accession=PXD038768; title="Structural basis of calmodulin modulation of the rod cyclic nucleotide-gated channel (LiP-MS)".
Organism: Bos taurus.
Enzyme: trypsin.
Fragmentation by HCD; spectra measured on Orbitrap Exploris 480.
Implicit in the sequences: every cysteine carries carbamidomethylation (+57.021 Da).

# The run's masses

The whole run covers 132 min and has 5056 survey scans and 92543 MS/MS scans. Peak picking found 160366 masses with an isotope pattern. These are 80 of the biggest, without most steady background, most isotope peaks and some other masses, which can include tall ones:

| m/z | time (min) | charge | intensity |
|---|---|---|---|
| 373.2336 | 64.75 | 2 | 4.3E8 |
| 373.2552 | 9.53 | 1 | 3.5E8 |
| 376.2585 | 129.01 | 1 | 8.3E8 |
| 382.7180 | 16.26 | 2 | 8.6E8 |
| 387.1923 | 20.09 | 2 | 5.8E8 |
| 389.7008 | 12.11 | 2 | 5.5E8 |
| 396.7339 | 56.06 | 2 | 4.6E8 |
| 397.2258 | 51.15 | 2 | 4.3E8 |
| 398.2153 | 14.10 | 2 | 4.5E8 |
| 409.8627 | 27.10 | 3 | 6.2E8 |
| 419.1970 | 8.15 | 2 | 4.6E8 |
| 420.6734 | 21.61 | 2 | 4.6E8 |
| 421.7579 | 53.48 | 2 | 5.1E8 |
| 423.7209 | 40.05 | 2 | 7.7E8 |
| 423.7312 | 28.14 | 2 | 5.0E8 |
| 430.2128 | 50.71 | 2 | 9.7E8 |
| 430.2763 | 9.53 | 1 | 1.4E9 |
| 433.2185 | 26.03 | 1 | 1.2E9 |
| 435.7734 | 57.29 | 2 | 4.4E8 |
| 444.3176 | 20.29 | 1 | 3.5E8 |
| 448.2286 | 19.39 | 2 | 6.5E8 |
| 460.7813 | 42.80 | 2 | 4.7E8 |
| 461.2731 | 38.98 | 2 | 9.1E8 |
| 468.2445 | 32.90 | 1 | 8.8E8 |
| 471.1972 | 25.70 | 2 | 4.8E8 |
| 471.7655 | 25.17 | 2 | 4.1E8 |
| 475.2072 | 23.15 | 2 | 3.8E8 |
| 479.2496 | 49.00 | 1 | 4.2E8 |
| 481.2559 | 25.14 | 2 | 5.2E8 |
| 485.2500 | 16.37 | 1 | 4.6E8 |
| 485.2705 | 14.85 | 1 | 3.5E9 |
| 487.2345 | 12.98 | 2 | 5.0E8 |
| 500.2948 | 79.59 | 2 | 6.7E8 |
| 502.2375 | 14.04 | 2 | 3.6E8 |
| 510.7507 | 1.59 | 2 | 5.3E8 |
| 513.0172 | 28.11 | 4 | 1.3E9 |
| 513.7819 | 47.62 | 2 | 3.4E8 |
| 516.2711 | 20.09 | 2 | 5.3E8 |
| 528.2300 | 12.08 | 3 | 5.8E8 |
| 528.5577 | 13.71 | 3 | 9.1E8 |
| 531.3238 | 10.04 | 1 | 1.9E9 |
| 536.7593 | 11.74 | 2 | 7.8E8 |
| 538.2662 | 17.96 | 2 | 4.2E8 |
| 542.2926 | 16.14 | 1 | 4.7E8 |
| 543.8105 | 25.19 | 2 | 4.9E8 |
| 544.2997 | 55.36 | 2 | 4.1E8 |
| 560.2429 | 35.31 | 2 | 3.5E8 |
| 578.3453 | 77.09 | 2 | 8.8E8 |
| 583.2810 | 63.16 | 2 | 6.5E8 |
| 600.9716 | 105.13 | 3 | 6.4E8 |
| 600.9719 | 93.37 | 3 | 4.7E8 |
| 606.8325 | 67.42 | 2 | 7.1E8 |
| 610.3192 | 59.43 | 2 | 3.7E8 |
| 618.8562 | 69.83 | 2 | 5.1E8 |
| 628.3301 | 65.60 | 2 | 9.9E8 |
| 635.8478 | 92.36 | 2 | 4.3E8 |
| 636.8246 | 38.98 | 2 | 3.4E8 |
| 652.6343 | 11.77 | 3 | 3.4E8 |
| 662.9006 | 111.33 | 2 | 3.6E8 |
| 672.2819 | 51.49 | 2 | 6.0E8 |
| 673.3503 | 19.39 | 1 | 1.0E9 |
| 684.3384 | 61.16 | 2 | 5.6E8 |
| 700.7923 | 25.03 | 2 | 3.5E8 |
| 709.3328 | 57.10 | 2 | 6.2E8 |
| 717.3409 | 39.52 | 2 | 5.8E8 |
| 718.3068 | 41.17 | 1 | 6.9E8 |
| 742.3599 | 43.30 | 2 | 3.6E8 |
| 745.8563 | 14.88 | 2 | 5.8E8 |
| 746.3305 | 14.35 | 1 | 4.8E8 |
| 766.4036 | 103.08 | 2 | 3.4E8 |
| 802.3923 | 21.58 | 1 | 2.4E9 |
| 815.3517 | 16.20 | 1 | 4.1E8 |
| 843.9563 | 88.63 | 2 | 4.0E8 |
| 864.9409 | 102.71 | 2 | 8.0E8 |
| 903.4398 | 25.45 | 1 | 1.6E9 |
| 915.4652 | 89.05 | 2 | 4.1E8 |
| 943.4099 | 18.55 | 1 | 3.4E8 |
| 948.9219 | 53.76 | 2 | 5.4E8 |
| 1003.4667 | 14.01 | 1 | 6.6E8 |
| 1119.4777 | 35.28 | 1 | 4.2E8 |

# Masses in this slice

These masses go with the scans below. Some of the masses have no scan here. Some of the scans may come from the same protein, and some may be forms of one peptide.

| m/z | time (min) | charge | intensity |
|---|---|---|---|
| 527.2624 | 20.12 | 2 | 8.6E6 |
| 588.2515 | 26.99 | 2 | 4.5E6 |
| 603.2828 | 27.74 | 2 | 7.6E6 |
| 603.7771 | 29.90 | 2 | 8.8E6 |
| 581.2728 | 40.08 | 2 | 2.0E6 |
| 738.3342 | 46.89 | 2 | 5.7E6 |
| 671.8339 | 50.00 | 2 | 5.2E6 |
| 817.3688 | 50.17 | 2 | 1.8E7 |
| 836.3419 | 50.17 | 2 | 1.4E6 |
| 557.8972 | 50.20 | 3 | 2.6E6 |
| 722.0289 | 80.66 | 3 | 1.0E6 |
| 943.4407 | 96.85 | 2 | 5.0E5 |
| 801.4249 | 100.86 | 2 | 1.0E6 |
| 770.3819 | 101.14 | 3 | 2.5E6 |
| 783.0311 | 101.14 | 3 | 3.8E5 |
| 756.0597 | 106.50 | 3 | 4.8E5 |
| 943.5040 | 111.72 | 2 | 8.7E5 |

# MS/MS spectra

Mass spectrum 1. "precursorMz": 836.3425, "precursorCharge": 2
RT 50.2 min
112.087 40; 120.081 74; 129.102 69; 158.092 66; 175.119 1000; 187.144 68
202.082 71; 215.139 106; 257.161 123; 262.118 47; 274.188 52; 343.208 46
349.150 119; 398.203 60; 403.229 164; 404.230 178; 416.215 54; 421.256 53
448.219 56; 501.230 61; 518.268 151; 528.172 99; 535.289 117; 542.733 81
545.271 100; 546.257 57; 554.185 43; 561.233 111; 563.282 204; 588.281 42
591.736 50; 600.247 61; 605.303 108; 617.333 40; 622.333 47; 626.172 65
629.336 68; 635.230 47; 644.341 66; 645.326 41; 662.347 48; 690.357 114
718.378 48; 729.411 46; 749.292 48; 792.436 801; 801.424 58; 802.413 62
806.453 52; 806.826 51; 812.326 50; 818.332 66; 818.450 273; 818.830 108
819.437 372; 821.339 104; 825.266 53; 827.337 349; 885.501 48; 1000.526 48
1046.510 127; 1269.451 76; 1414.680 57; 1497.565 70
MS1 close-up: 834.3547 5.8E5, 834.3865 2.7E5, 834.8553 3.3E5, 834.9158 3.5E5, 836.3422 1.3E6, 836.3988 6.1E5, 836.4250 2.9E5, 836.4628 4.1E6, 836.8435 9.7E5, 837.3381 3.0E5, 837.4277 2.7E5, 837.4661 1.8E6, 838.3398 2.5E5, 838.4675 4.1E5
First choice: SANAEDAQELSDVER, carrying a calcium ion in place of two protons (+37.947 Da) at an undetermined site
Probability correct: 35%
From: Protein S100-A14 (S100A14, Q3MHP3), if the peptide is right
Peaks accounted for:
175.119,y1
403.229,y3
718.378,y6
1046.510,y9
626.172,b6
825.266,b8
1269.451,b12
1497.565,b14
158.092,y1-NH3
501.230,y4-NH3
827.337,p-H2O^2+
112.087,Imm-R-NH3

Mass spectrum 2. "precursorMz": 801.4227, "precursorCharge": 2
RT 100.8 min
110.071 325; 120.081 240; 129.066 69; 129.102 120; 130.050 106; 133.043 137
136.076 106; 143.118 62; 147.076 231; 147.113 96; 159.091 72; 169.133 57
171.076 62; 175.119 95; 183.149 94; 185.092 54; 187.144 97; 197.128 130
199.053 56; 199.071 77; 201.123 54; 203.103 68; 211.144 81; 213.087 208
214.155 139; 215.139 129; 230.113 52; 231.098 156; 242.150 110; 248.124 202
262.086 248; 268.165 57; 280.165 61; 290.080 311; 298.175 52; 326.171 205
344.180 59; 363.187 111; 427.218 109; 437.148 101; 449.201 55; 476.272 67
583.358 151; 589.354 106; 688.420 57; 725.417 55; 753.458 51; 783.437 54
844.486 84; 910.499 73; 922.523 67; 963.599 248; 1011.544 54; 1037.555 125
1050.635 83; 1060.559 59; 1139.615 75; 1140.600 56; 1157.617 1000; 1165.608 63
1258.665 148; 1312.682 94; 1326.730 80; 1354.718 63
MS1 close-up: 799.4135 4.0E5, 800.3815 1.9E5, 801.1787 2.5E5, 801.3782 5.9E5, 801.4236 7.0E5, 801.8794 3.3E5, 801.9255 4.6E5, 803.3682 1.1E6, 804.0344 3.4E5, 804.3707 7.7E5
First choice: ETLTPSELRDLVTQ
Probability correct: 99%
From: Protein S100-A14 (S100A14, Q3MHP3)
Peaks accounted for:
147.076,y1
248.124,y2
844.486,y7
1060.559,y9
1157.617,y10
1258.665,y11
231.098,b2
344.180,b3
1354.718,b12
129.066,y1-H2O
130.050,y1-NH3
230.113,y2-H2O
1139.615,y10-H2O
1140.600,y10-NH3
213.087,b2-H2O
326.171,b3-H2O
427.218,b4-H2O
203.103,a2
1326.730,a12

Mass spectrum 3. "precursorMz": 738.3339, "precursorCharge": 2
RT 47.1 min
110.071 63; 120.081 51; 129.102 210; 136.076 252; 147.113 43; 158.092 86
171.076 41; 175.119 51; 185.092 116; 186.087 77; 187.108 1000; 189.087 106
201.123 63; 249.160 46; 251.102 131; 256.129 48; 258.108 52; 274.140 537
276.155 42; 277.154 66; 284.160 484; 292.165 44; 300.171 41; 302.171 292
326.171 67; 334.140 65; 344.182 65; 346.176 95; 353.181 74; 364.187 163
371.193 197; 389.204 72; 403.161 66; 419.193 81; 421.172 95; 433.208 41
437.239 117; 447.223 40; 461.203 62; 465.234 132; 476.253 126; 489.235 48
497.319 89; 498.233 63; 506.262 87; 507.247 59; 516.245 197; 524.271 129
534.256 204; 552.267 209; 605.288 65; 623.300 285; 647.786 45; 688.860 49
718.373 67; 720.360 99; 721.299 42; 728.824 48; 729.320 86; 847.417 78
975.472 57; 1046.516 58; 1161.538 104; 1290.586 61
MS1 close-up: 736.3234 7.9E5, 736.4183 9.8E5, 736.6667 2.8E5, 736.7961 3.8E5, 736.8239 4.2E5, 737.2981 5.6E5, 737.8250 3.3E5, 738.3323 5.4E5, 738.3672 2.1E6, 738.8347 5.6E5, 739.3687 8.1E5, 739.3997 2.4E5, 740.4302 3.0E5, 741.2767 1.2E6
First choice: NAEDAQELSDVER
Probability correct: 90%
From: Protein S100-A14 (S100A14, Q3MHP3)
Peaks accounted for:
175.119,y1
605.288,y5
718.373,y6
847.417,y7
975.472,y8
1046.516,y9
1161.538,y10
1290.586,y11
186.087,b2
158.092,a2

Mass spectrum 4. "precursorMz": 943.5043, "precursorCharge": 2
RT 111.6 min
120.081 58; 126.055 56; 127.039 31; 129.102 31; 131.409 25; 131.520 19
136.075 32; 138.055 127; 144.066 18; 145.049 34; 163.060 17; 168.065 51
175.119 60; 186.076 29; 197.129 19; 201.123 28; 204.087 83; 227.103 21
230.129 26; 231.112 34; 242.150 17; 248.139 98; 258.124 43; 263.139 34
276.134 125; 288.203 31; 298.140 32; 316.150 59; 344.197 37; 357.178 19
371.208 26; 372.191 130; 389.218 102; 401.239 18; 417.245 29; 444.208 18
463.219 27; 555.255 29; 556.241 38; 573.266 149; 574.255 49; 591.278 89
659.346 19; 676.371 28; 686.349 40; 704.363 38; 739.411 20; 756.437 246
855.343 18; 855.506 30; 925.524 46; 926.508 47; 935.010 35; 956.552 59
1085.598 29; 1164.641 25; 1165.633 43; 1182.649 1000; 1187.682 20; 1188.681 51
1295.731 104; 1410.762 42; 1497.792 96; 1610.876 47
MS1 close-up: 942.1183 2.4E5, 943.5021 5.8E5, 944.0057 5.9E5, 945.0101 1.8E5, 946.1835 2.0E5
First choice: QFLSDIPETVPLSAVNR
Probability correct: 99%
From: Acetyl-CoA acyltransferase 1 (ACAA1, Q3ZC41)
Peaks accounted for:
175.119,y1
756.437,y7
855.506,y8
956.552,y9
1085.598,y10
1182.649,y11
1295.731,y12
1410.762,y13
1497.792,y14
1610.876,y15
276.134,b2
389.218,b3
591.278,b5
704.363,b6
739.411,y7-NH3
1164.641,y11-H2O
258.124,b2-H2O
371.208,b3-H2O
372.191,b3-NH3
573.266,b5-H2O
574.255,b5-NH3
686.349,b6-H2O
248.139,a2
676.371,a6
197.129,int. VP
201.123,int. LS
227.103,int. PE
298.140,int. LSD-H2O
316.150,int. LSD
463.219,int. FLSD
120.081,Imm-F

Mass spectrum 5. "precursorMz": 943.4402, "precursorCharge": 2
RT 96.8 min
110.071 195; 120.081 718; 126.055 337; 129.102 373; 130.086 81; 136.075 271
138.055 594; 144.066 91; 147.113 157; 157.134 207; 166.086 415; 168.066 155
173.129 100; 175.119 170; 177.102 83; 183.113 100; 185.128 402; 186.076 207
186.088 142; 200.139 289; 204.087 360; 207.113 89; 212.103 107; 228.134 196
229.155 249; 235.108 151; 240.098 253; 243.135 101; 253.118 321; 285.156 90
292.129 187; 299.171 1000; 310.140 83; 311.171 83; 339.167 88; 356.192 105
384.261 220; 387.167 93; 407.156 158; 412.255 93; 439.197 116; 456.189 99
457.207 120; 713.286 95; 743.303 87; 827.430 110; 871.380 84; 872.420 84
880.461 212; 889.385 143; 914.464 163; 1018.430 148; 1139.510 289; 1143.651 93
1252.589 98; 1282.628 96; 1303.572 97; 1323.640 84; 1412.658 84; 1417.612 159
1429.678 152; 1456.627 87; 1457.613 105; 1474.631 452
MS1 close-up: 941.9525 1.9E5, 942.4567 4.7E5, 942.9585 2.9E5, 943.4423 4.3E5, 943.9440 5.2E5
First choice: IANLGNCNDSKLEFGSF
Probability correct: 99%
From: Protein S100-A14 (S100A14, Q3MHP3)
Peaks accounted for:
166.086,y1
253.118,y2
310.140,y3
457.207,y4
827.430,y7
914.464,y8
1303.572,y11
1417.612,y12
1474.631,y13
185.128,b2
299.171,b3
412.255,b4
1429.678,b13
235.108,y2-H2O
292.129,y3-H2O
439.197,y4-H2O
1456.627,y13-H2O
1457.613,y13-NH3
1282.628,b12-H2O
1412.658,b13-NH3
157.134,a2
384.261,a4
186.088,int. AN
200.139,int. NL-CO
228.134,int. NL
243.135,int. LE
285.156,int. NLG
356.192,int. ANLG
120.081,Imm-F

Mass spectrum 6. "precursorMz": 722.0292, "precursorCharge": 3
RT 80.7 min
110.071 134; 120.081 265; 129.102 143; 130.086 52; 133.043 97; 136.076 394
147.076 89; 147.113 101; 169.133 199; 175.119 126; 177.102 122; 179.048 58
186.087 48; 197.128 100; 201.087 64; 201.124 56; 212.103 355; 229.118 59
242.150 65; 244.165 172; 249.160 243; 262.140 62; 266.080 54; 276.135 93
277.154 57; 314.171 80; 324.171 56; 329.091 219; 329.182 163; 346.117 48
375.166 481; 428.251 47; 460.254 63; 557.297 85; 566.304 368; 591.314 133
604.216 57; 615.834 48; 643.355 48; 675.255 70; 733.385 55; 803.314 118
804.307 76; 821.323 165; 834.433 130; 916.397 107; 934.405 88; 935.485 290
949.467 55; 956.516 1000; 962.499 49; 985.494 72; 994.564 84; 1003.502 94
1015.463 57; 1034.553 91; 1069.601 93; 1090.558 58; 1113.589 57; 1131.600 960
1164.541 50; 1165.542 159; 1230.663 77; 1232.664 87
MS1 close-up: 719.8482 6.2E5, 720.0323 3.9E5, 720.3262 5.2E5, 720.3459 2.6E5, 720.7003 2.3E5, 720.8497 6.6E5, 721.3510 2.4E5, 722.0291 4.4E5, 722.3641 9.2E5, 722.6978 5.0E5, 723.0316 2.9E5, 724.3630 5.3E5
First choice: QGCFQAEIVPVTTTVRDDK
Probability correct: 99%
From: Acetyl-CoA acyltransferase 1 (ACAA1, Q3ZC41)
Peaks accounted for:
147.113,y1
262.140,y2
733.385,y6
834.433,y7
935.485,y8
1034.553,y9
1131.600,y10
566.304,y10^2+
1230.663,y11
615.834,y11^2+
186.087,b2
346.117,b3
821.323,b7
934.405,b8
129.102,y1-H2O
130.086,y1-NH3
1113.589,y10-H2O
557.297,y10-H2O^2+
329.091,b3-NH3
604.216,b5-NH3
675.255,b6-NH3
803.314,b7-H2O
804.307,b7-NH3
916.397,b8-H2O
1015.463,b9-H2O
314.171,int. AEI
120.081,Imm-F
133.043,Imm-C(cam)

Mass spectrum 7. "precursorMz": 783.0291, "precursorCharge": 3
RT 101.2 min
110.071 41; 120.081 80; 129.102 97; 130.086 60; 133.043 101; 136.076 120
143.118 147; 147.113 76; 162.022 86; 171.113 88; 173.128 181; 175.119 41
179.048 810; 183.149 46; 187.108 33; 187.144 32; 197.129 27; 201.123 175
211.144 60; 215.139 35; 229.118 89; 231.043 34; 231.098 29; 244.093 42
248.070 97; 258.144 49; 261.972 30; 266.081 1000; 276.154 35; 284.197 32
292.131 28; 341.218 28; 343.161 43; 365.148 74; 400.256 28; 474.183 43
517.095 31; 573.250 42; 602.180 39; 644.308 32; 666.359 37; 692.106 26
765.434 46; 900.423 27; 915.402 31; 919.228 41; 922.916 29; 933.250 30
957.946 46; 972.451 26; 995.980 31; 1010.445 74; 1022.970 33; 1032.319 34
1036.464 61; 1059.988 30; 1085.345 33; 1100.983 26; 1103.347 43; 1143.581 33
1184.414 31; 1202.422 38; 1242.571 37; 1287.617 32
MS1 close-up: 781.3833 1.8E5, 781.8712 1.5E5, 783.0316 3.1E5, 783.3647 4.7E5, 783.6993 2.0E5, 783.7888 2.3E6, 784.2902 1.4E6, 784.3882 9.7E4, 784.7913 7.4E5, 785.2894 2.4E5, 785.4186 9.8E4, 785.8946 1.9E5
First choice: none found

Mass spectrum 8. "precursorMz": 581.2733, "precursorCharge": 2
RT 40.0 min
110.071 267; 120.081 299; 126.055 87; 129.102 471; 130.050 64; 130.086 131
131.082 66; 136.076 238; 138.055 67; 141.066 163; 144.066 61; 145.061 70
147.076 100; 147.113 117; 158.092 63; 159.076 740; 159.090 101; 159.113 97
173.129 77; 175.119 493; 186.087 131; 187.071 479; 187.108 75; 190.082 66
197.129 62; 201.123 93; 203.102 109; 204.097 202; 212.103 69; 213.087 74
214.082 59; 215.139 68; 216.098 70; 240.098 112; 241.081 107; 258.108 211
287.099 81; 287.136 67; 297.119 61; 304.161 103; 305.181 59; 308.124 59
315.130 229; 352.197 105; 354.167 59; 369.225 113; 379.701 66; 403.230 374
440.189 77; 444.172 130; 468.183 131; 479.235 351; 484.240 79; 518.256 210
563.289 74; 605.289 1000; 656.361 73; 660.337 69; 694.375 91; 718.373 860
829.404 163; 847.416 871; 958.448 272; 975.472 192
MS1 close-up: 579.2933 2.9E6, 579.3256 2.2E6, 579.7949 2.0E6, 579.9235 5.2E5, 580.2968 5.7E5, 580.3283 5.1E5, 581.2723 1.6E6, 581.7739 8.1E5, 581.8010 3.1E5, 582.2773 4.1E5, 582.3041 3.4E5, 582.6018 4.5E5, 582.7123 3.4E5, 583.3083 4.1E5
Compared with scan 3, the neutral mass is about 314.12 Da lighter. Recurring here: that scan's y1, y5, y6, y7 and y8.
First choice: DAQELSDVER
Probability correct: 99%
From: Protein S100-A14 (S100A14, Q3MHP3)
Peaks accounted for:
175.119,y1
304.161,y2
403.230,y3
518.256,y4
605.289,y5
718.373,y6
847.416,y7
975.472,y8
187.071,b2
315.130,b3
444.172,b4
158.092,y1-NH3
829.404,y7-H2O
958.448,y8-NH3
479.235,y8-H2O^2+
297.119,b3-H2O
159.076,a2
287.136,a3
173.129,int. LS-CO
201.123,int. LS
240.098,int. QE-H2O
258.108,int. QE

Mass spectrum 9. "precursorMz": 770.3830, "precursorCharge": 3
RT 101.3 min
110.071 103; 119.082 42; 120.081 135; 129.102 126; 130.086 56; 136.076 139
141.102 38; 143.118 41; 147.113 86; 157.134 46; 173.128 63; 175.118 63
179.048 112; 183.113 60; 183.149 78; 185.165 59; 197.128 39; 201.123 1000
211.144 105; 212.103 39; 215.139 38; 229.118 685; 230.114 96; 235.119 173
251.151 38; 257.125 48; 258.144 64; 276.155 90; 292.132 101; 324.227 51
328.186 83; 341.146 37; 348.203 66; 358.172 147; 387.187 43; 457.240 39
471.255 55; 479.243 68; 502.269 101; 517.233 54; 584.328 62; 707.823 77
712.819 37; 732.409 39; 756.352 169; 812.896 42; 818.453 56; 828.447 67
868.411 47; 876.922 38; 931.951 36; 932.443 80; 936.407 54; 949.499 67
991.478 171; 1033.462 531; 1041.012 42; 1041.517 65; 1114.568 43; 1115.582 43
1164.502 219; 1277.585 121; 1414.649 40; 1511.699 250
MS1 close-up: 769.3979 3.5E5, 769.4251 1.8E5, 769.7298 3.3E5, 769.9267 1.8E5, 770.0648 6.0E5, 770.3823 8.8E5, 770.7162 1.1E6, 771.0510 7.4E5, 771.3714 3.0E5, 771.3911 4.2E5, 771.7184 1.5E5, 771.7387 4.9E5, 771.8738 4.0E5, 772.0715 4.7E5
First choice: DLVTQQLPHLMPSNCGLEEK
Probability correct: 99%
From: Protein S100-A14 (S100A14, Q3MHP3)
Peaks accounted for:
147.113,y1
276.155,y2
936.407,y8
1033.462,y9
517.233,y9^2+
1164.502,y10
1277.585,y11
1414.649,y12
707.823,y12^2+
1511.699,y13
756.352,y13^2+
812.896,y14^2+
876.922,y15^2+
991.478,y17^2+
1041.012,y18^2+
229.118,b2
328.186,b3
129.102,y1-H2O
130.086,y1-NH3
258.144,y2-H2O
387.187,y3-H2O
868.411,y15-NH3^2+
931.951,y16-H2O^2+
932.443,y16-NH3^2+
201.123,a2
183.149,int. LP-CO
211.144,int. LP
212.103,int. TQ-H2O
230.114,int. TQ
235.119,int. PH
251.151,int. HL
257.125,int. QQ
348.203,int. LPH
358.172,int. TQQ
457.240,int. VTQQ
471.255,int. TQQL
479.243,int. PHLM
110.071,Imm-H
1041.517,y18^2+ isotope

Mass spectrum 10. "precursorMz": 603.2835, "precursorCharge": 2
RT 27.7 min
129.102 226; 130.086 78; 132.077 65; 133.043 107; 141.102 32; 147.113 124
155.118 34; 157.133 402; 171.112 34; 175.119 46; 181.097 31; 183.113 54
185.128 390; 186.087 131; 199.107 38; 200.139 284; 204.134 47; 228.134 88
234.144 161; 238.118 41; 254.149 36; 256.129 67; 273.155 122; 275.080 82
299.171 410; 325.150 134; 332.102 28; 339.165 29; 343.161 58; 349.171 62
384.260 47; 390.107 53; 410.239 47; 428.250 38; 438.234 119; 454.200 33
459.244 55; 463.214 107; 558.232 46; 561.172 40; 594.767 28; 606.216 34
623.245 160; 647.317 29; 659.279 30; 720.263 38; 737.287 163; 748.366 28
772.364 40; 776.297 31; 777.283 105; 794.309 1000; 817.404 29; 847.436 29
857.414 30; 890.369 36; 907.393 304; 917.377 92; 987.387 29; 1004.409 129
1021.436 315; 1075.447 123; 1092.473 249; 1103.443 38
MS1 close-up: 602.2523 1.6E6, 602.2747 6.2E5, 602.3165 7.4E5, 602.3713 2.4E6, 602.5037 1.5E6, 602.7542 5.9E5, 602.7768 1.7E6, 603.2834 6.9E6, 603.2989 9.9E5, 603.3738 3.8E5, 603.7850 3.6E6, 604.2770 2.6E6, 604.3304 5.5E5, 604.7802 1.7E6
Against scan 5, this peptide measures about 680.31 Da lighter. Shared peaks include scan 5's b2 and b3. Moved by the same mass: scan 5's y7 to 147.113 (y1 here), y8 to 234.144 (y2 here), y11 to 623.245 (y5 here), y12 to 737.287 (y6 here), y13 to 794.309 (y7 here).
First choice: IANLGNCNDSK
Probability correct: 99%
From: Protein S100-A14 (S100A14, Q3MHP3)
Peaks accounted for:
147.113,y1
234.144,y2
349.171,y3
463.214,y4
623.245,y5
737.287,y6
794.309,y7
907.393,y8
454.200,y8^2+
1021.436,y9
1092.473,y10
185.128,b2
299.171,b3
129.102,y1-H2O
130.086,y1-NH3
606.216,y5-NH3
720.263,y6-NH3
776.297,y7-H2O
777.283,y7-NH3
890.369,y8-NH3
1004.409,y9-NH3
1075.447,y10-NH3
157.133,a2
594.767,p-NH3^2+
171.112,int. LG
186.087,int. AN
200.139,int. NL-CO
228.134,int. NL
275.080,int. NC
332.102,int. GNC
390.107,int. CND
133.043,Imm-C(cam)

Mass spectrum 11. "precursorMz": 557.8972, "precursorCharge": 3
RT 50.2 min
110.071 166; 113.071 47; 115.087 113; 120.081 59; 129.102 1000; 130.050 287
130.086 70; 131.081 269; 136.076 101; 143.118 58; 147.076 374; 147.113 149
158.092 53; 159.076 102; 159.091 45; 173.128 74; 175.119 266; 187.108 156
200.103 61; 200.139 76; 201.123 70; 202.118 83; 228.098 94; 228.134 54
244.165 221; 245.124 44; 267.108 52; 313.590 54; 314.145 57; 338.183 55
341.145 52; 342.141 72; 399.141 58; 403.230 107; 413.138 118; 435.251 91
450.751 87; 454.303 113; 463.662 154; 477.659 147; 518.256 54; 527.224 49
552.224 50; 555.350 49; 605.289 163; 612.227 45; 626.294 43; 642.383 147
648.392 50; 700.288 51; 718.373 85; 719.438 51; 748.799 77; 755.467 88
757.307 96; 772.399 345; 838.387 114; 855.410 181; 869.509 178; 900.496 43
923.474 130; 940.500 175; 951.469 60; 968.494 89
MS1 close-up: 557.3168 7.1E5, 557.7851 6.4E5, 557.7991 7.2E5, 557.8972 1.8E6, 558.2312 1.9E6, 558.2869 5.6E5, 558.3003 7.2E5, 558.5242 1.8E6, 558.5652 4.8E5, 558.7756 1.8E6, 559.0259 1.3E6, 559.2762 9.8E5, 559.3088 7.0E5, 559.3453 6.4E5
Against scan 3, this peptide measures about 196.02 Da heavier. The peaks in common include scan 3's y1, y5 and y6.
First choice: SANAEDAQELSDVER plus a calcium ion in place of two protons (+37.947 Da), site not determined
Probability correct: 90%
From: Protein S100-A14 (S100A14, Q3MHP3)
Peaks accounted for:
175.119,y1
403.230,y3
202.118,y3^2+
518.256,y4
605.289,y5
718.373,y6
700.288,y12^2+
757.307,y13^2+
159.076,b2
158.092,y1-NH3
748.799,y13-NH3^2+
131.081,a2
245.124,a3
552.224,p-NH3^3+

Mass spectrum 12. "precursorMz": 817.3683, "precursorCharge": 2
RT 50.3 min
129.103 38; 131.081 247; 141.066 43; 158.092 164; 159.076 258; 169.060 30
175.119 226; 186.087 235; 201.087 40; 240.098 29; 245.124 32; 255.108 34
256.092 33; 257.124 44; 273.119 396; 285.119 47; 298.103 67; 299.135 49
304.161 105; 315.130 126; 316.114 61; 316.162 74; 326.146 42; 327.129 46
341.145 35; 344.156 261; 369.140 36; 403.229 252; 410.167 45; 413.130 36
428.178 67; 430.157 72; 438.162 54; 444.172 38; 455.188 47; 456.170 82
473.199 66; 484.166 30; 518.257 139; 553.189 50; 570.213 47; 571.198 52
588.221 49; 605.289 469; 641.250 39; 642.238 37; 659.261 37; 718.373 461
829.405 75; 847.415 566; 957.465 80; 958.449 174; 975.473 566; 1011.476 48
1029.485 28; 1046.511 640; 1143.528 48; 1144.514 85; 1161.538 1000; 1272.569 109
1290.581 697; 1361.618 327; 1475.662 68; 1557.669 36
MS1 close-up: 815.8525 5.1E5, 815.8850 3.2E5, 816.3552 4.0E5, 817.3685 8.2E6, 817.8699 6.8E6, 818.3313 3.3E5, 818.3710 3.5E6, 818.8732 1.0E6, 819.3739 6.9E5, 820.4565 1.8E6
Relative to scan 11, the neutral mass is about 37.95 Da lighter. The peaks in common include scan 11's b2, y1, y3, y4, y5 and y6.
First choice: SANAEDAQELSDVER
Probability correct: 99%
From: Protein S100-A14 (S100A14, Q3MHP3)
Peaks accounted for:
175.119,y1
304.161,y2
403.229,y3
518.257,y4
605.289,y5
718.373,y6
847.415,y7
975.473,y8
1046.511,y9
1161.538,y10
1290.581,y11
1361.618,y12
1475.662,y13
159.076,b2
273.119,b3
344.156,b4
473.199,b5
588.221,b6
659.261,b7
158.092,y1-NH3
829.405,y7-H2O
957.465,y8-H2O
958.449,y8-NH3
1029.485,y9-NH3
1143.528,y10-H2O
1144.514,y10-NH3
1272.569,y11-H2O
141.066,b2-H2O
255.108,b3-H2O
256.092,b3-NH3
326.146,b4-H2O
327.129,b4-NH3
455.188,b5-H2O
456.170,b5-NH3
570.213,b6-H2O
571.198,b6-NH3
641.250,b7-H2O
642.238,b7-NH3
131.081,a2
245.124,a3
316.162,a4
186.087,int. AN
201.087,int. AE
257.124,int. ANA
298.103,int. AED-H2O
315.130,int. NAE
316.114,int. AED
430.157,int. NAED
444.172,int. EDAQ

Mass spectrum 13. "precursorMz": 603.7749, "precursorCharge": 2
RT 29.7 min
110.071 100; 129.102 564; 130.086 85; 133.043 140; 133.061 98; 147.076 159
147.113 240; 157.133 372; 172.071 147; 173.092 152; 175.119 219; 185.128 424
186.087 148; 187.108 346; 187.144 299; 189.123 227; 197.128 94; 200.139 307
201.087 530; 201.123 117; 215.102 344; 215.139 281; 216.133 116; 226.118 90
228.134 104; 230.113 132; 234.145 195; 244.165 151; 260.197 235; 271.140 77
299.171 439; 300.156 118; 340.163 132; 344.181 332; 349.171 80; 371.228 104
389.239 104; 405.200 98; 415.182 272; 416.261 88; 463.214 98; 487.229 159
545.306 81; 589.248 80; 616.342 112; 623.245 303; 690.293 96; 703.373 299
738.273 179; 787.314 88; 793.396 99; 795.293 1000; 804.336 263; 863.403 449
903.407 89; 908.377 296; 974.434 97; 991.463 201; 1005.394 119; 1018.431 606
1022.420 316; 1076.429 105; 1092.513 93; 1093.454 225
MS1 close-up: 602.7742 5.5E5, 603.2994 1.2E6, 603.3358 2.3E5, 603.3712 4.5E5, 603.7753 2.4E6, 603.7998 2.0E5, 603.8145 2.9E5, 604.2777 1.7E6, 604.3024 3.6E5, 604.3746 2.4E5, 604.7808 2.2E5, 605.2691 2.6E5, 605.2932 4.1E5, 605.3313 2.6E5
Relative to scan 10, the neutral mass is about 0.98 Da heavier. The peaks in common include that scan's b2, b3, y1, y2, y3, y4 and y5. Shifted by that mass: scan 10's y6 to 738.273, y7 to 795.293, y8 to 908.377, y9 to 1022.420, y10 to 1093.454.
First choice: IANLGN[+0.9840]CNDSK
Probability correct: 99%
From: Protein S100-A14 (S100A14, Q3MHP3)
Peaks accounted for:
147.113,y1
234.145,y2
349.171,y3
463.214,y4
623.245,y5
738.273,y6
795.293,y7
908.377,y8
1022.420,y9
1093.454,y10
185.128,b2
299.171,b3
129.102,y1-H2O
130.086,y1-NH3
216.133,y2-H2O
1005.394,y9-NH3
1076.429,y10-NH3
157.133,a2
133.043,Imm-C(cam)

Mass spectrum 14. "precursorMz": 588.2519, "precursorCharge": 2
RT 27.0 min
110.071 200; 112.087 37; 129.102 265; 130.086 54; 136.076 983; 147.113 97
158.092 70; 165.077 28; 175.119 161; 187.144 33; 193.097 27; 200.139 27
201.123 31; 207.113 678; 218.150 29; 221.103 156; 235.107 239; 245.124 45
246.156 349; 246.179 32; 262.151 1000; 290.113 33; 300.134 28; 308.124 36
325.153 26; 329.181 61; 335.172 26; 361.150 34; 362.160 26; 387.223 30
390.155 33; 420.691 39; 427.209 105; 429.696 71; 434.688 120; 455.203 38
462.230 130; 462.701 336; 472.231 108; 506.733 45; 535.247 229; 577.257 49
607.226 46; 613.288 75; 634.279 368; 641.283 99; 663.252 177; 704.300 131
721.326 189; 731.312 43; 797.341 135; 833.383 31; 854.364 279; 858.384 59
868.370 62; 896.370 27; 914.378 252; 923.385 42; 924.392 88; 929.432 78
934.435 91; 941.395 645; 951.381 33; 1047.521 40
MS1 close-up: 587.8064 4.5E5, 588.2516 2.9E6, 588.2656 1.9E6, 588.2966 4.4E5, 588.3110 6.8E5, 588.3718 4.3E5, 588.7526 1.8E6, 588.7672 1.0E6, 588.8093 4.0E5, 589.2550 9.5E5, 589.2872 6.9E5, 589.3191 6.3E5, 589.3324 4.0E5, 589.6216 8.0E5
First choice: AYSGYGDTDAR
Probability correct: 99%
From: Ragulator complex protein LAMTOR2 (LAMTOR2, Q3T132)
Peaks accounted for:
175.119,y1
246.156,y2
462.230,y4
577.257,y5
634.279,y6
797.341,y7
854.364,y8
941.395,y9
235.107,b2
158.092,y1-NH3
923.385,y9-H2O
361.150,b4-H2O
207.113,a2
290.113,int. YSG-H2O
308.124,int. YSG
112.087,Imm-R-NH3
136.076,Imm-Y

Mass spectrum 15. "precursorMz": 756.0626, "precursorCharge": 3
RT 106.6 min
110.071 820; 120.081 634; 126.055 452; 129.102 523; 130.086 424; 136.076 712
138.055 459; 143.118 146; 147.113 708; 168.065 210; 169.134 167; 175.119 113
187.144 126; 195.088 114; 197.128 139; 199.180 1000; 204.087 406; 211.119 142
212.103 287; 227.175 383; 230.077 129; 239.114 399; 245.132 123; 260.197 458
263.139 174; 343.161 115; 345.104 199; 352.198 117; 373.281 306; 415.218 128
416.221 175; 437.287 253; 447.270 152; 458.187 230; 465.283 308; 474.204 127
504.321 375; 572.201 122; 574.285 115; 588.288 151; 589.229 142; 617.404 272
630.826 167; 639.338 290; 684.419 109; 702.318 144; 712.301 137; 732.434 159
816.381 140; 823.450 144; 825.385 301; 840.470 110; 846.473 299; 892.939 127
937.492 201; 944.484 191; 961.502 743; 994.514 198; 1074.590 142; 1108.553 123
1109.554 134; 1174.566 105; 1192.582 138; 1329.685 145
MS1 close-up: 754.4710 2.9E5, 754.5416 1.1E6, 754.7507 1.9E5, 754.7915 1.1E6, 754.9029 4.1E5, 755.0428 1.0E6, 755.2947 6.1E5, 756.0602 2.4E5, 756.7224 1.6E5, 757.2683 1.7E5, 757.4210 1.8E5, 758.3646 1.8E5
First choice: not identified

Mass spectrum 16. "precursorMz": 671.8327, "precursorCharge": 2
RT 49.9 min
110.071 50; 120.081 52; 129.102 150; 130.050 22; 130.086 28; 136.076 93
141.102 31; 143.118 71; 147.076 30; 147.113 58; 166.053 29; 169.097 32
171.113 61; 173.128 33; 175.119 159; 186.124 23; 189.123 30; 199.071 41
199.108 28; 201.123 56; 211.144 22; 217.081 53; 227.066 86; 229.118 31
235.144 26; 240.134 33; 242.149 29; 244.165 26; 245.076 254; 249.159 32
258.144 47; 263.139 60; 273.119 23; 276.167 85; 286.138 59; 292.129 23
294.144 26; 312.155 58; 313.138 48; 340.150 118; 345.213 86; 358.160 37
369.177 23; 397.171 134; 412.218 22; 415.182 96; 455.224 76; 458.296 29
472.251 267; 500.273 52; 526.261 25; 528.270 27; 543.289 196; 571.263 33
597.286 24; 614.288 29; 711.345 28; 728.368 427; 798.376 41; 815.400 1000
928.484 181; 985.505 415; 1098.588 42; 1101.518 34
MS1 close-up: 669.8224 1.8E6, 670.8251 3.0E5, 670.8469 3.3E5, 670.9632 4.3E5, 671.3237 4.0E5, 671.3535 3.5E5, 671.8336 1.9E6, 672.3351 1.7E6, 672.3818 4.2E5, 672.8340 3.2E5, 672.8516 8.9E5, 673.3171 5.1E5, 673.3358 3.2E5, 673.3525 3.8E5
First choice: EDLGLSGQAPAER
Probability correct: 99%
From: G protein-coupled receptor 37 (GPR37, Q0VD43)
Peaks accounted for:
175.119,y1
472.251,y4
543.289,y5
728.368,y7
815.400,y8
928.484,y9
985.505,y10
1098.588,y11
245.076,b2
358.160,b3
415.182,b4
528.270,b5
455.224,y4-NH3
526.261,y5-NH3
711.345,y7-NH3
798.376,y8-NH3
227.066,b2-H2O
340.150,b3-H2O
397.171,b4-H2O
597.286,b6-H2O
217.081,a2
500.273,a5
141.102,int. AP-CO
143.118,int. LG-CO
169.097,int. AP
171.113,int. LG
173.128,int. LS-CO
201.123,int. LS
229.118,int. DL
240.134,int. APA
258.144,int. GLS
273.119,int. SGQ
286.138,int. DLG
369.177,int. APAE

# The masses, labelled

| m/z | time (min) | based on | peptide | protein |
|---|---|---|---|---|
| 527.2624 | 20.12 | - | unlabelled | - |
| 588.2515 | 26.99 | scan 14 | AYSGYGDTDAR | LAMTOR2 |
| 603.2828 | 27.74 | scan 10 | IANLGNCNDSK | S100A14 |
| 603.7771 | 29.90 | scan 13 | IANLGN[+0.9840]CNDSK | S100A14 |
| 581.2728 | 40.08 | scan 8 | DAQELSDVER | S100A14 |
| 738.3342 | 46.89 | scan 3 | NAEDAQELSDVER | S100A14 |
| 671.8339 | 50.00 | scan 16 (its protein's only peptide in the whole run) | EDLGLSGQAPAER | GPR37 (rests on one peptide) |
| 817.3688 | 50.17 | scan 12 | SANAEDAQELSDVER | S100A14 |
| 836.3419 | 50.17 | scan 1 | SANAEDAQELSDVER and a calcium ion in place of two protons (+37.947 Da), position not fixed by the fragments (only a guess) | S100A14, if the peptide is right |
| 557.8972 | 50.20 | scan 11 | SANAEDAQELSDVER, carrying a calcium ion in place of two protons (+37.947 Da) at an undetermined site | S100A14 |
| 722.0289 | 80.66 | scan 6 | QGCFQAEIVPVTTTVRDDK | ACAA1 |
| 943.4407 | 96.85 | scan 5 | IANLGNCNDSKLEFGSF | S100A14 |
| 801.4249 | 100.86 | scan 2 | ETLTPSELRDLVTQ | S100A14 |
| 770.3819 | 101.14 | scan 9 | DLVTQQLPHLMPSNCGLEEK | S100A14 |
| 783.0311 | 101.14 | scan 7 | unlabelled | - |
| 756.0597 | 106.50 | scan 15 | unlabelled | - |
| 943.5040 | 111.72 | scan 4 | QFLSDIPETVPLSAVNR | ACAA1 |

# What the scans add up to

- Scans 2, 3, 5, 8, 9, 10, 11, 12 and 13: 7 peptides of Protein S100-A14 (S100A14, Q3MHP3). These scans cover residues 6-20 and 39-84 of its 104 residues. Scan 1 may belong here too.
- Scans 4 and 6: 2 peptides of Acetyl-CoA acyltransferase 1 (ACAA1, Q3ZC41). These scans cover residues 105-121 and 216-234 of its 424 residues.